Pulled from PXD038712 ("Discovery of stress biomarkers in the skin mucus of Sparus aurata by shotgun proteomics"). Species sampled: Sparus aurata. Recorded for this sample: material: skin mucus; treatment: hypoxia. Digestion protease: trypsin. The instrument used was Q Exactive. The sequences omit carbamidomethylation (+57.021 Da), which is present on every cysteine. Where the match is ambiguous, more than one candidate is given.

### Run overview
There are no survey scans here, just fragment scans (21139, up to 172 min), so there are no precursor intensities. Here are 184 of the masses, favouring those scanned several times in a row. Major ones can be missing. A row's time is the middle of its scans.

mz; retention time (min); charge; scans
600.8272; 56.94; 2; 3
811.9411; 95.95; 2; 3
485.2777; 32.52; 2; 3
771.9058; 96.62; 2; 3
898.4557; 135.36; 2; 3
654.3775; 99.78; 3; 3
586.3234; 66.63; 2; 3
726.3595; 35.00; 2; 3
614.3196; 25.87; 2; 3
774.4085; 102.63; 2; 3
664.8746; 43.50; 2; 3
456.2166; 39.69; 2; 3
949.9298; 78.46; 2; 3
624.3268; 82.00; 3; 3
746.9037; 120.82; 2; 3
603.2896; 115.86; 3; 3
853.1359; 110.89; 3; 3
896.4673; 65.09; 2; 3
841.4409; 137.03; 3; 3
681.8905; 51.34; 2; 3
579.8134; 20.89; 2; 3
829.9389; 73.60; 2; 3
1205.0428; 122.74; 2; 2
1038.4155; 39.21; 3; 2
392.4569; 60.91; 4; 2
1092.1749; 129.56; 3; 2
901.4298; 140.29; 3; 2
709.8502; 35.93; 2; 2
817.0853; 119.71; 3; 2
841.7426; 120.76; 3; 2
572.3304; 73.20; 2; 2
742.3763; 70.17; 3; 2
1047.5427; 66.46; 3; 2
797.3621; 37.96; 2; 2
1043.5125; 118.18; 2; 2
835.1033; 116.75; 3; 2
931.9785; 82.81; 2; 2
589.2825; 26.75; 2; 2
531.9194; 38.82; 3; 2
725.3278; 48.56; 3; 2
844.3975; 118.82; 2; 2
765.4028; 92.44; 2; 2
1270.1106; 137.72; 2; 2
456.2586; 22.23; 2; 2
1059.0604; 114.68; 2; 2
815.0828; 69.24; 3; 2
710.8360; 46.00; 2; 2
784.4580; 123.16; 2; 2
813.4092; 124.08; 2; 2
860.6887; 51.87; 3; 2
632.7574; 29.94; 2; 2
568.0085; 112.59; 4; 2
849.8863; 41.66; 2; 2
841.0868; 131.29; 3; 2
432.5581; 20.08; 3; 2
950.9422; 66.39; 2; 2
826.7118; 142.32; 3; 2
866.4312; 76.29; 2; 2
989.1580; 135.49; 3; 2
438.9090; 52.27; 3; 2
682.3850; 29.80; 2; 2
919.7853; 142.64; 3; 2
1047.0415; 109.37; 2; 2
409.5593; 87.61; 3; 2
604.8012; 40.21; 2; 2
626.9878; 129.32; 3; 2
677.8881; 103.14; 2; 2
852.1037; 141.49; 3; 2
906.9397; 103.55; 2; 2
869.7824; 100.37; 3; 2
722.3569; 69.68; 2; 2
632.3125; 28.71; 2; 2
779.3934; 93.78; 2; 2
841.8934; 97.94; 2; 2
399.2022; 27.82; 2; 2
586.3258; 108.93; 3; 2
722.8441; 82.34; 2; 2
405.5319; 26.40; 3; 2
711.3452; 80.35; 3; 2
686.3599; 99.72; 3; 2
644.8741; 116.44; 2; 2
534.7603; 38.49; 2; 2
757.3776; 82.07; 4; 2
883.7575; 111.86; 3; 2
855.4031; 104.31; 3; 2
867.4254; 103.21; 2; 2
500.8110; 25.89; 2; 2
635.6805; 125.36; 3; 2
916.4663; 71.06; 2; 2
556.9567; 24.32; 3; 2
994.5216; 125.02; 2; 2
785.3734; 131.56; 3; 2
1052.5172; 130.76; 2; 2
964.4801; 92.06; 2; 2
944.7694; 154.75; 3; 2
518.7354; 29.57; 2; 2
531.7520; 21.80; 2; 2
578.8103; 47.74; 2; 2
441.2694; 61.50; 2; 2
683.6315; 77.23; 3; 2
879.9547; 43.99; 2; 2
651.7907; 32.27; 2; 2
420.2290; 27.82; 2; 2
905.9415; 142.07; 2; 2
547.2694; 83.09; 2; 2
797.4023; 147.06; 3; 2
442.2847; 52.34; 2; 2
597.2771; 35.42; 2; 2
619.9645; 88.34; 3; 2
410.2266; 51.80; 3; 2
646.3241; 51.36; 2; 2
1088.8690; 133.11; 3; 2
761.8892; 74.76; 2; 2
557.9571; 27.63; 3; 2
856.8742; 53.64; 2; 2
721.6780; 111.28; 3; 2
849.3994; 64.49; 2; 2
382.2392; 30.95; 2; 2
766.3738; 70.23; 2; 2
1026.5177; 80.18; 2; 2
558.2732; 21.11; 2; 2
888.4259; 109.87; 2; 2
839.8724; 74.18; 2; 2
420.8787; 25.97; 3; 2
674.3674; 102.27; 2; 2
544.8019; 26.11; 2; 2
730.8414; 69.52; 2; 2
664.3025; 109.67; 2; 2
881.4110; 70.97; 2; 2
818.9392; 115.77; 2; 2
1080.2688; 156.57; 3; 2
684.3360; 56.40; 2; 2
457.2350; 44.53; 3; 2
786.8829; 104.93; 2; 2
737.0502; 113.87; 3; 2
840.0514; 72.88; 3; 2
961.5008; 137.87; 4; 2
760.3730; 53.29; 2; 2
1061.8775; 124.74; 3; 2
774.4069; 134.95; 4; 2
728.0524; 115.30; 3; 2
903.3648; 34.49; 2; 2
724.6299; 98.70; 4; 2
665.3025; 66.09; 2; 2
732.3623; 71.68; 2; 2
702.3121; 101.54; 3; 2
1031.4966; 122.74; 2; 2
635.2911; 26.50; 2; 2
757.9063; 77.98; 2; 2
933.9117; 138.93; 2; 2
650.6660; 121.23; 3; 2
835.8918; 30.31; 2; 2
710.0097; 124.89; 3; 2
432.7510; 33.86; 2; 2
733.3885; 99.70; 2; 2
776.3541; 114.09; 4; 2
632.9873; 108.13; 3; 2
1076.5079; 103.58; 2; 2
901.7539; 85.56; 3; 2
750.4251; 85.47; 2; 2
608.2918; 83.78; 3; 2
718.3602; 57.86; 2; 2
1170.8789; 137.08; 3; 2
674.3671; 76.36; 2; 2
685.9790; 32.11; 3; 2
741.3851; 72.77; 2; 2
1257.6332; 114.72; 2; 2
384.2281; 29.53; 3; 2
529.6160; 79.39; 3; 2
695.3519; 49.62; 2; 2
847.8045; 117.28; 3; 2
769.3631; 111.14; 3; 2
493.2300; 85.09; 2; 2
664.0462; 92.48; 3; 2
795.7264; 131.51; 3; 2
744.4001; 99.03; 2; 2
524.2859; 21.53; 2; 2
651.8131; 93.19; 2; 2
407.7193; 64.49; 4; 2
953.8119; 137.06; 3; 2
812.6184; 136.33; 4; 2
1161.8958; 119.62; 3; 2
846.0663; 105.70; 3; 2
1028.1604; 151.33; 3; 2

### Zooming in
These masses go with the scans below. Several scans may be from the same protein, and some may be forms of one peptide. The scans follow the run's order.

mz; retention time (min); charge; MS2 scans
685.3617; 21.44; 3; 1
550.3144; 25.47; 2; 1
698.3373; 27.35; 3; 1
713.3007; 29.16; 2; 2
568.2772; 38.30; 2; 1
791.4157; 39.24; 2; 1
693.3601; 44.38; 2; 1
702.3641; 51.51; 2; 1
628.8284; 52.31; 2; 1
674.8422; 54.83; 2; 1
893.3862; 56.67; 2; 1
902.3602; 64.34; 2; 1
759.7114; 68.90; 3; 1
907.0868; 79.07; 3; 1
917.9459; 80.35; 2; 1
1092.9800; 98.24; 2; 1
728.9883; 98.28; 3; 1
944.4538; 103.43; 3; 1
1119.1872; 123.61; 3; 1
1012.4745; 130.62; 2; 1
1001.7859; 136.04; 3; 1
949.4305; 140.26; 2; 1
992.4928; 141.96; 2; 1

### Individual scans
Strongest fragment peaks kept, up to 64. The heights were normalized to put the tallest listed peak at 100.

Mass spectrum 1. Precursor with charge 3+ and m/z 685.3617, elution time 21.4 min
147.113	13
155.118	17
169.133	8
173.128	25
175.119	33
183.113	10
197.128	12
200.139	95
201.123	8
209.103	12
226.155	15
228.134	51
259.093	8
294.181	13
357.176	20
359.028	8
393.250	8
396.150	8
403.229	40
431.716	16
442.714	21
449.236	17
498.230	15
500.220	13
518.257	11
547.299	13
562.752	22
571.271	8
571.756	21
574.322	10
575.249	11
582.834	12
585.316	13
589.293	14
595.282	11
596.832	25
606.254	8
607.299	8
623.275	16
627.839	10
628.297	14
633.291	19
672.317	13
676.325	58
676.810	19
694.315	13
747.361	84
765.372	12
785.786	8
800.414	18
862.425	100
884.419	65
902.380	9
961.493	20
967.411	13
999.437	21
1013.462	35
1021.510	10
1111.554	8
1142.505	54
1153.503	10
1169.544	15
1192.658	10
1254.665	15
Fragment annotation:
147.113: y1
226.155: b2
294.181: internal-PPV
393.250: internal-PPVV
431.716: y9++
449.236: y4
547.299: b10++
571.271: b5
589.293: y6-H2O
596.832: b11++
607.299: y6
627.839: y13++
672.317: b6
747.361: y8-H2O
765.372: y8
800.414: b7
862.425: y9
961.493: y10
1192.658: b11
1254.665: y13
Proposed peptide: KPETDTKPPVVPSASASQSK (99%)

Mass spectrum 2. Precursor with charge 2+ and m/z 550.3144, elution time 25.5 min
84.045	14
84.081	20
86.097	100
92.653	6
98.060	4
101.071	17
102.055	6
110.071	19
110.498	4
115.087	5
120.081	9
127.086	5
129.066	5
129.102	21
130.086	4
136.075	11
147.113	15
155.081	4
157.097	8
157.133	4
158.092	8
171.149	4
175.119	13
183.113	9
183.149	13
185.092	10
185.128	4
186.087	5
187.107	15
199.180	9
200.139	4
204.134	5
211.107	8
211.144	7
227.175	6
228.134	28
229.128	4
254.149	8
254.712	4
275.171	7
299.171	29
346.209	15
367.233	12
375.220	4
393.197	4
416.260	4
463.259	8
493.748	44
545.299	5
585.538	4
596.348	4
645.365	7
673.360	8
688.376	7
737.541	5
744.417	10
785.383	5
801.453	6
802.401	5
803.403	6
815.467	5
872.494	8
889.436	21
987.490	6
Fragment annotation:
84.081: immonium K-NH3
86.097: immonium L/I
129.102: y1-H2O
130.086: y1-NH3
147.113: y1
187.107: y2-NH3
200.139: a2
204.134: y2
211.107: b2-NH3
228.134: b2
275.171: y3
299.171: b3
346.209: y4
688.376: y7
801.453: y8
872.494: y9
Proposed peptide: LNALANR(cit)AAGK (99%)

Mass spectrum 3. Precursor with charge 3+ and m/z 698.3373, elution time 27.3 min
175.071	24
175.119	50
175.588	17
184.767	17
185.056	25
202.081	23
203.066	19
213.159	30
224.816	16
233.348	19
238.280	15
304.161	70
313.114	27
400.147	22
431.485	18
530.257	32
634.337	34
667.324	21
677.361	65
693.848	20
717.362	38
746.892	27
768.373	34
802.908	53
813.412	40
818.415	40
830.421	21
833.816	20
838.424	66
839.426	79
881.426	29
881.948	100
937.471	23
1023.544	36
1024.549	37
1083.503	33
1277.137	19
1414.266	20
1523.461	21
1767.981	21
Fragment annotation:
175.071: a2
175.119: y1
185.056: b2-H2O
203.066: b2
304.161: y2
313.114: b3-H2O
400.147: b4-H2O
530.257: y4
677.361: y12++
802.908: y14++
813.412: y7
838.424: y15++
881.948: y16++
937.471: y17-NH3++
1023.544: y9
1024.549: y9 M+1
Proposed peptide: DSQSANHSSRPLPSVPEER (99%)

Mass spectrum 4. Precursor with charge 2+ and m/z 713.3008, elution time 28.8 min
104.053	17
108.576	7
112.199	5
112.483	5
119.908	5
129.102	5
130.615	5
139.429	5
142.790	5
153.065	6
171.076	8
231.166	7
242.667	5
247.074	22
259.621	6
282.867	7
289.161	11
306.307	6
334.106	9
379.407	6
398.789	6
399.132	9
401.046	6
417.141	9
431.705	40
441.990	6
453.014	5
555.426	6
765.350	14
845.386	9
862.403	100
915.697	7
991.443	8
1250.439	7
Fragment annotation:
104.053: immonium M
247.074: b2
289.161: y2
334.106: b3
417.141: b4-H2O
431.705: y7++
765.350: y6
862.403: y7
991.443: y8
Proposed peptide: MDSTEPPYSENR (99%)

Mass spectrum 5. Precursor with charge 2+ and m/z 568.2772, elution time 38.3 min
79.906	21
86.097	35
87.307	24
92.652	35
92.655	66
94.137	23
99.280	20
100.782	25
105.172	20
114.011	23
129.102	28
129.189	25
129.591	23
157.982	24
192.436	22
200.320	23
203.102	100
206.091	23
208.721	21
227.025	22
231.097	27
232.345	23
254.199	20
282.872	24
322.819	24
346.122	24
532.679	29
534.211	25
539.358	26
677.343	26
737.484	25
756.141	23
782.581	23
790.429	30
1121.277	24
Fragment annotation:
86.097: immonium L/I
129.102: y1-H2O
203.102: a2
231.097: b2
346.122: b3
677.343: y6
790.429: y7
Proposed peptide: TEDLDNLTSK (90%)

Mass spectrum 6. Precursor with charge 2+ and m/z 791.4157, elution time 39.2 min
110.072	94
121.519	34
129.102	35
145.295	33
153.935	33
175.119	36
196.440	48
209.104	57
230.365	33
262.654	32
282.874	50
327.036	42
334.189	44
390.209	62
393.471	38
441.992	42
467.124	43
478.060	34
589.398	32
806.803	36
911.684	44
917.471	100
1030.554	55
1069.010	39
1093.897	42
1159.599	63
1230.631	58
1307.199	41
Fragment annotation:
110.072: immonium H
175.119: y1
334.189: b3-H2O
390.209: y3
917.471: y8
1030.554: y9
1159.599: y10
1230.631: y11
Proposed peptide: LTHAEITTLPDNTR (90%)

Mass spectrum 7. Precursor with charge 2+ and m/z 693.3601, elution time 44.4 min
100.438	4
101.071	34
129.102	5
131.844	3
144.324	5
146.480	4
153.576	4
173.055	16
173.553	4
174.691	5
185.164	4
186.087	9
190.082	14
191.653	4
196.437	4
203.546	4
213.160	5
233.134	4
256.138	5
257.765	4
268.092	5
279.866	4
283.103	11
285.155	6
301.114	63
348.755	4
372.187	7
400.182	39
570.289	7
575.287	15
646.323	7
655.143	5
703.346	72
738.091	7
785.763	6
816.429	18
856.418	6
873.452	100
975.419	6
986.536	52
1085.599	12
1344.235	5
Fragment annotation:
101.071: immonium Q
173.055: b2
185.164: internal-VI-CO
186.087: internal-GQ
213.160: internal-VI
283.103: b3-H2O
285.155: internal-GQV
301.114: b3
372.187: a4
400.182: b4
570.289: b6
575.287: y5
646.323: y6
703.346: y7
816.429: y8
856.418: y9-NH3
873.452: y9
986.536: y10
1085.599: y11
Proposed peptide: DGQVIGIGAGQQSR (99%)

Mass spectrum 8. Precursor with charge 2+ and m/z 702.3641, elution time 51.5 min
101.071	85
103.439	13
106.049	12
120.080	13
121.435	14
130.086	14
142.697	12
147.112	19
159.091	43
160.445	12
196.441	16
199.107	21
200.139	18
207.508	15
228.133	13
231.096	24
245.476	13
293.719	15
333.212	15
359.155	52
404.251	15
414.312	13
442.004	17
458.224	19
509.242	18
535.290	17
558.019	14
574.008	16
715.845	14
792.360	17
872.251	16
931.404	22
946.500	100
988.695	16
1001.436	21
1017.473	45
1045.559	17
Fragment annotation:
101.071: immonium Q
130.086: y1-NH3
147.112: y1
200.139: y2-H2O
231.096: b2
359.155: b3
404.251: y4
458.224: b4
535.290: y5
946.500: y10
1045.559: y11
Proposed peptide: TEQVPTGGVMSVAK (90%)

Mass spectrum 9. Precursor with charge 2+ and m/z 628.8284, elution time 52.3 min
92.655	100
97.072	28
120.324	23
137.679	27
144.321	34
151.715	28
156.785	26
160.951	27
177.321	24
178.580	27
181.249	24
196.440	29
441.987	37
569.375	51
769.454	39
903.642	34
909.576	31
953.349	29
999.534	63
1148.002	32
Fragment annotation:
569.375: y5
999.534: y9
Proposed peptide: EQDVESPAIIR (55%); else other (45%)

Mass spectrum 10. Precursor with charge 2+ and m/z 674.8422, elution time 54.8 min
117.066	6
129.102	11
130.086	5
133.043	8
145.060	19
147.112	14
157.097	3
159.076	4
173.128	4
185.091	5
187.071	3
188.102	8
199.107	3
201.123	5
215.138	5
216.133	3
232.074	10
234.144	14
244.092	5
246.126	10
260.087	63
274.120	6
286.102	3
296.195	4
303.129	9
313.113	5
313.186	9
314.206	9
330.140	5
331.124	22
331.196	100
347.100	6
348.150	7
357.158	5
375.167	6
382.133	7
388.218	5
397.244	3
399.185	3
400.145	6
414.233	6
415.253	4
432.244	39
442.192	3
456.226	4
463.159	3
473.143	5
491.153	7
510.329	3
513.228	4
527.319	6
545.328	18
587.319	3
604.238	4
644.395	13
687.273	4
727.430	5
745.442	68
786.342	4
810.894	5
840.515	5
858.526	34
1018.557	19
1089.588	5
Fragment annotation:
117.066: a2
129.102: y1-H2O
130.086: y1-NH3
133.043: immonium C(cam)
145.060: b2
147.112: y1
157.097: internal-PS-CO
159.076: internal-DA-CO
173.128: internal-TV-CO
185.091: internal-PS
187.071: internal-DA
199.107: internal-TP
201.123: internal-TV
215.138: internal-IT
216.133: y2-H2O
232.074: internal-AC
234.144: y2
244.092: internal-GDA
246.126: internal-CI-CO
260.087: b3
274.120: internal-CI
296.195: internal-ITV-H2O
303.129: a4
313.113: b4-H2O
313.186: y3-H2O
314.206: internal-ITV
331.124: b4
331.196: y3
347.100: internal-DAC
357.158: internal-CIT-H2O
375.167: internal-CIT
414.233: y4-H2O
415.253: internal-TVLT
432.244: y4
463.159: a5
473.143: b5-H2O
491.153: b5
527.319: y5-H2O
545.328: y5
604.238: b6
644.395: y6
687.273: b7-H2O
727.430: y7-H2O
745.442: y7
786.342: b8-H2O
840.515: y8-H2O
858.526: y8
1018.557: y9
1089.588: y10
Proposed peptide: SGDACITVLTPSK (99%)

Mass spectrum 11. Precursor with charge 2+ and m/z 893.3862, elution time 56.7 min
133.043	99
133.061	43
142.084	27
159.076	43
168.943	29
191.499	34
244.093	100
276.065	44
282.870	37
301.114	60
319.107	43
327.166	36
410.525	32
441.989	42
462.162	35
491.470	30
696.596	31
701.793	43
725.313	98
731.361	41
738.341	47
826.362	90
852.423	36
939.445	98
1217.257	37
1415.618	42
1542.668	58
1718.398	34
Fragment annotation:
133.043: immonium C(cam)
244.093: b2
301.114: b3
725.313: y6
826.362: y7
939.445: y8
1542.668: y14
Proposed peptide: DQGACDSLLTSTCETK (90%)

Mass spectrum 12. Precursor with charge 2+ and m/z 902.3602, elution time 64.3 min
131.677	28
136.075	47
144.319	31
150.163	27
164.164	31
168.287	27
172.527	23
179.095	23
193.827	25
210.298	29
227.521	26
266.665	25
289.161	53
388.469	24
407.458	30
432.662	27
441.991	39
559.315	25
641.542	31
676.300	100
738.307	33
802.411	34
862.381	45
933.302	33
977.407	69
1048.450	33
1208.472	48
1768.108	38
Fragment annotation:
136.075: immonium Y
289.161: y2
676.300: y6
862.381: y7
977.407: y8
1048.450: y9
1208.472: y10
Proposed peptide: GFYNNCADWGSQDNR (90%)

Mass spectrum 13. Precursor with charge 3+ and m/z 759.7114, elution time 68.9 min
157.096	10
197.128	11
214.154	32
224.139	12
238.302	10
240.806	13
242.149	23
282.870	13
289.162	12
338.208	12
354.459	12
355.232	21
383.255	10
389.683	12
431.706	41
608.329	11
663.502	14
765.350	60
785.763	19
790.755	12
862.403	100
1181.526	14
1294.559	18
Relative to scan 4, this peptide measures about 851.53 Da heavier. Shared peaks include scan 4's y2, y6, y7 and y7++.
Fragment annotation:
157.096: internal-VG
214.154: a2
224.139: b2-H2O
242.149: b2
289.162: y2
338.208: b3-NH3
355.232: b3
431.706: y7++
765.350: y6
862.403: y7
1294.559: y11
Proposed peptide: QLIVGVNKMDSTEPPYSENR (90%)

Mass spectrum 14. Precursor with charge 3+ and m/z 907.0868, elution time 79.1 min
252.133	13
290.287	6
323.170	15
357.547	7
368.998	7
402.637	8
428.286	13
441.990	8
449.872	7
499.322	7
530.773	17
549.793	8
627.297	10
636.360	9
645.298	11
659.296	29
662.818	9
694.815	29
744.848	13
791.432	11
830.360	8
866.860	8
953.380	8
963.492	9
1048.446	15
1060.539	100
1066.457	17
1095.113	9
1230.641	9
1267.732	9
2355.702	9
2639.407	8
Fragment annotation: no assignments
Proposed peptide: no peptide assigned

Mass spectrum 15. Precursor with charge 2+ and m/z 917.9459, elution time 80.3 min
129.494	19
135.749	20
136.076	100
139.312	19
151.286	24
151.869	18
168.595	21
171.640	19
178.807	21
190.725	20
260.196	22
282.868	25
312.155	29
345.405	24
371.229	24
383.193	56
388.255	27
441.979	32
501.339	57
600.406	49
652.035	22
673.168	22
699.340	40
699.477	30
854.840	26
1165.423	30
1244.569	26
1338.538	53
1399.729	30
Fragment annotation:
136.076: immonium Y
260.196: y2
699.340: b6
Proposed peptide: VHTDFVPSPYDTESLK (40%); else other (60%)

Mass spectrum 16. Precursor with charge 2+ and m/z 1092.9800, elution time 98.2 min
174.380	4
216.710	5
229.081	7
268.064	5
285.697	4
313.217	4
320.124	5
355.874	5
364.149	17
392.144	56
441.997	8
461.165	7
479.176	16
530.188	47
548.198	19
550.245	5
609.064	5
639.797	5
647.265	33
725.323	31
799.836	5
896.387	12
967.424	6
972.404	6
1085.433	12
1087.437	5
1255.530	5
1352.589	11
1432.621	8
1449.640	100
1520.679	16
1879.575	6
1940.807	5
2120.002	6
Fragment annotation:
229.081: b2
364.149: a3
392.144: b3
461.165: b4-H2O
479.176: b4
548.198: b5-H2O
647.265: b6-H2O
725.323: y6
896.387: y9
967.424: y10
1255.530: y13
1352.589: y14
1432.621: y15-NH3
1449.640: y15
1520.679: y16
Proposed peptide: (ac)-ADYSSVAPPSSNAGGGMNDAFK (90%)

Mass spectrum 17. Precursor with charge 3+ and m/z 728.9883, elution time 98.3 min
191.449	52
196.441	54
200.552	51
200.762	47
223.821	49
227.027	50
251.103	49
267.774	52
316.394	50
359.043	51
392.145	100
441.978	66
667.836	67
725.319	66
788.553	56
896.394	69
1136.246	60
Same neutral mass as scan 16, at another charge and at about the same time. Shared peaks include that scan's b3, y6 and y9.
Fragment annotation:
392.145: b3
725.319: y6
896.394: y9
Proposed peptide: (ac)-ADYSSVAPPSSNAGGGMNDAFK (60%); else other (40%)

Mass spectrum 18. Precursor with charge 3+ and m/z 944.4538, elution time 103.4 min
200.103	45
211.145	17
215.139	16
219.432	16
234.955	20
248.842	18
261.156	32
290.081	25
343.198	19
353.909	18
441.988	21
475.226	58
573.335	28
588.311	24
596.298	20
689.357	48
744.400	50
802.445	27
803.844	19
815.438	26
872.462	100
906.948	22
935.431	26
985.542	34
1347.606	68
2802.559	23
Fragment annotation:
200.103: b2
211.145: internal-PI
261.156: y2
290.081: internal-CE
343.198: y3-NH3
573.335: y6
744.400: y8
815.438: y9
872.462: y10
985.542: y11
1347.606: b12
Proposed peptide: AQVGELKDEDFDPICELGAGNGGVVNK (90%)

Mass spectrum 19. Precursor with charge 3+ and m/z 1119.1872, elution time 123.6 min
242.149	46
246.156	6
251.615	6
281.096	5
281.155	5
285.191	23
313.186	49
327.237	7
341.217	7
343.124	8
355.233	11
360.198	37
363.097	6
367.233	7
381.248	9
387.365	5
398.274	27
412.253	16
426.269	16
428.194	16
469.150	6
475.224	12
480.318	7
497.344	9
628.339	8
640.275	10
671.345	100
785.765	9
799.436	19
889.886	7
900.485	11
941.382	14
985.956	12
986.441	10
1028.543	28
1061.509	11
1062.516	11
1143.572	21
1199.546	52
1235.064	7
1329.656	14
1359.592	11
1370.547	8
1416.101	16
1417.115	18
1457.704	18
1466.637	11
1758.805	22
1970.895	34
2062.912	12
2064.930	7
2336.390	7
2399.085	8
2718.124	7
Fragment annotation:
242.149: b3
246.156: y2
285.191: a4
313.186: b4
341.217: internal-GALV
355.233: internal-LGAL
360.198: y3
363.097: internal-DSC
398.274: a5
426.269: b5
428.194: internal-PGLC
475.224: y4
640.275: internal-PGLCPD
671.345: y6
799.436: y7
900.485: y8
985.956: y16++
1028.543: y9
1143.572: y10
1199.546: y20++
1235.064: y21++
1329.656: y11
1416.101: y24++
1457.704: y12
1758.805: y14
1970.895: y16
Proposed peptide: ALGALVDSCAPGLCPDWDQWDQTKPVDNAR (99%)

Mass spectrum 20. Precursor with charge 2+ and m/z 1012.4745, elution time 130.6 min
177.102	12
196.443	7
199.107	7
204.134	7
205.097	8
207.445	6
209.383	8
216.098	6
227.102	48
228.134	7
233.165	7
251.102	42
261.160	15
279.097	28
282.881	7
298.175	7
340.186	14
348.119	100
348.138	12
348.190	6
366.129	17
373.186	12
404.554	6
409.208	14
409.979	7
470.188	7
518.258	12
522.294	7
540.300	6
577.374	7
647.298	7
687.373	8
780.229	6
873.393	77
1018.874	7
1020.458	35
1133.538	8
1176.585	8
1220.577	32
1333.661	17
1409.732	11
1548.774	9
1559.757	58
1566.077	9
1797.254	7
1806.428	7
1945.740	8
Fragment annotation:
199.107: internal-PE-CO
204.134: y2
227.102: internal-PE
233.165: internal-LF-CO
251.102: a2
261.160: internal-LF
279.097: b2
340.186: internal-PEI
348.119: b3-H2O
348.190: internal-SLF
366.129: b3
470.188: internal-PEEN
518.258: y5
540.300: internal-PEISL
647.298: y6
687.373: internal-PEISLF
873.393: y8
1020.458: y9
1133.538: y10
1220.577: y11
1333.661: y12
1559.757: y14
Proposed peptide: DYSVPEISLFPEENAEGK (99%)

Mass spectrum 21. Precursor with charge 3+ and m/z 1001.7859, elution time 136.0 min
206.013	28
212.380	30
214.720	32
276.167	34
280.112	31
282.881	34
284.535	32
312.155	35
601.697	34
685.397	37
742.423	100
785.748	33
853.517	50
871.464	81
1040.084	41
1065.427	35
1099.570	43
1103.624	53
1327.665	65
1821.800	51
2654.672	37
Fragment annotation:
276.167: y2
685.397: y6
742.423: y7
871.464: y8
1099.570: y10
1327.665: y12
Proposed peptide: DTDWSSIHAFCDQLNNDLEGPQLATR (60%); else other (40%)

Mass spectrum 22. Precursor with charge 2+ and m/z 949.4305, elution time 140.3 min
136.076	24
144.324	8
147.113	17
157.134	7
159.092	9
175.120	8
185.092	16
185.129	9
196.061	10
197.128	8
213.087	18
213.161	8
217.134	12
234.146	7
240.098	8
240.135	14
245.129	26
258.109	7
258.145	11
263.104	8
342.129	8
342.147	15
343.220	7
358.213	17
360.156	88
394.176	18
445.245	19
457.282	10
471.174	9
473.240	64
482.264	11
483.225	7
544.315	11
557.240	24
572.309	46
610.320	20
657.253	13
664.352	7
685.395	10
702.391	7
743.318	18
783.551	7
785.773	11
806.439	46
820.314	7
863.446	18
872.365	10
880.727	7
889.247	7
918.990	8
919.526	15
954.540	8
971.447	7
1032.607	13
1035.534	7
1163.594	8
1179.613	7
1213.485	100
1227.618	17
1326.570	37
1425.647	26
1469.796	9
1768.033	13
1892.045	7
Fragment annotation:
136.076: immonium Y
147.113: y1
159.092: immonium W
185.092: a2
213.087: b2
213.161: internal-LV
217.134: internal-PF-CO
234.146: y2
245.129: internal-PF
342.129: internal-PED
342.147: b3-H2O
358.213: internal-PFL
360.156: b3
394.176: y3
445.245: a4
457.282: internal-PFLV
471.174: internal-PEDE
473.240: b4
544.315: a5
557.240: y4
572.309: b5
657.253: internal-PEDEW
685.395: b6
743.318: y5
820.314: internal-PEDEWY
872.365: y6
1213.485: y9
1326.570: y10
1425.647: y11
Proposed peptide: DPFLVLPEDEWYCSK (90%)

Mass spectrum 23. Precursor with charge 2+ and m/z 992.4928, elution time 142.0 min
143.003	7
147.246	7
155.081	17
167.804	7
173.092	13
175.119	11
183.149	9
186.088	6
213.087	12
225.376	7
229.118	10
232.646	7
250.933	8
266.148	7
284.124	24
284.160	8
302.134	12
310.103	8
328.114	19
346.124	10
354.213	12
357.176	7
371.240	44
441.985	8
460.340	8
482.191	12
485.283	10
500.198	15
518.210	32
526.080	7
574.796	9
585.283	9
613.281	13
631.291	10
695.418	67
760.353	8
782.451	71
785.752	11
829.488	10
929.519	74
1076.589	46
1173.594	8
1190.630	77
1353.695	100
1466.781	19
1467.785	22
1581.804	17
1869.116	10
Fragment annotation:
155.081: b2-H2O
173.092: b2
175.119: y1
229.118: internal-DI
284.124: b3-H2O
302.134: b3
328.114: internal-ETD-H2O
346.124: internal-ETD
354.213: y3-NH3
371.240: y3
485.283: y4
500.198: b5-H2O
518.210: b5
613.281: b6-H2O
631.291: b6
695.418: y6
782.451: y7
929.519: y8
1076.589: y9
1173.594: y10-NH3
1190.630: y10
1353.695: y11
1466.781: y12
1467.785: y12 M+1
1581.804: y13
Proposed peptide: ATETDIYNFFSPLNPVR (99%)

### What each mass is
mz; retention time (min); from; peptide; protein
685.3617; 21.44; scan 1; KPETDTKPPVVPSASASQSK; WDR5
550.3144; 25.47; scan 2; LNALANR(cit)AAGK; MTMR6
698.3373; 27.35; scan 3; DSQSANHSSRPLPSVPEER; PAK2
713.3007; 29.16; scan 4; MDSTEPPYSENR; Elongation factor 1-alpha (A0A671YTW0)
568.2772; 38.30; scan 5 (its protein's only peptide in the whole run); TEDLDNLTSK; SSH3 (rests on one peptide)
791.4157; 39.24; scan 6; LTHAEITTLPDNTR; PFDN1
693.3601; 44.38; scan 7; DGQVIGIGAGQQSR; ATIC
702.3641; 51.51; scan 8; TEQVPTGGVMSVAK; FBLN1
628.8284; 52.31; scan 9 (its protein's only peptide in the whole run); EQDVESPAIIR (uncertain); KCNJ6, if the peptide is right (rests on one peptide)
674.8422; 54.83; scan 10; SGDACITVLTPSK; Elongation factor 1-alpha (A0A671YTW0)
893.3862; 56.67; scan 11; DQGACDSLLTSTCETK; FBLN1
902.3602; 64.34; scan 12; GFYNNCADWGSQDNR; Uncharacterized LOC115578787 (A0A671VS94)
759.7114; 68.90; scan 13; QLIVGVNKMDSTEPPYSENR; Elongation factor 1-alpha (A0A671YTW0)
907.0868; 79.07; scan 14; unknown; -
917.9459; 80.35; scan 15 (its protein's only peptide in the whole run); VHTDFVPSPYDTESLK (only a guess); samsn1b, if the peptide is right (rests on one peptide)
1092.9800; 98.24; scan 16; (ac)-ADYSSVAPPSSNAGGGMNDAFK; FUBP1
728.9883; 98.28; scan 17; (ac)-ADYSSVAPPSSNAGGGMNDAFK (uncertain); FUBP1, if the peptide is right
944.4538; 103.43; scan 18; AQVGELKDEDFDPICELGAGNGGVVNK; MAP2K2
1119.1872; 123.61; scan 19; ALGALVDSCAPGLCPDWDQWDQTKPVDNAR; flna
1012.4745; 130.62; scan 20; DYSVPEISLFPEENAEGK; Uncharacterized LOC115578787 (A0A671VS94)
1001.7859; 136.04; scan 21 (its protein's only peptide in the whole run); DTDWSSIHAFCDQLNNDLEGPQLATR (uncertain); GGA1, if the peptide is right (rests on one peptide)
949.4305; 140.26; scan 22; DPFLVLPEDEWYCSK; Si:dkey-17e16.9 (A0A671WXM6)
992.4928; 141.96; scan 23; ATETDIYNFFSPLNPVR; hnrnph1

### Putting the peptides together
- Scans 4, 10 and 13: 3 peptides of Elongation factor 1-alpha (LOC115578801, A0A671YTW0). These scans cover residues 147-166 and 396-408 of its 462 residues.
- Scans 8 and 11: 2 peptides of Fibulin-1 (FBLN1, A0A671YYH7). These scans cover residues 81-96 and 618-631 of its 678 residues.
- Scans 12 and 20: 2 peptides of Uncharacterized LOC115578787 (LOC115578787, A0A671VS94). These scans cover residues 1884-1901 and 2148-2162 of its 2486 residues.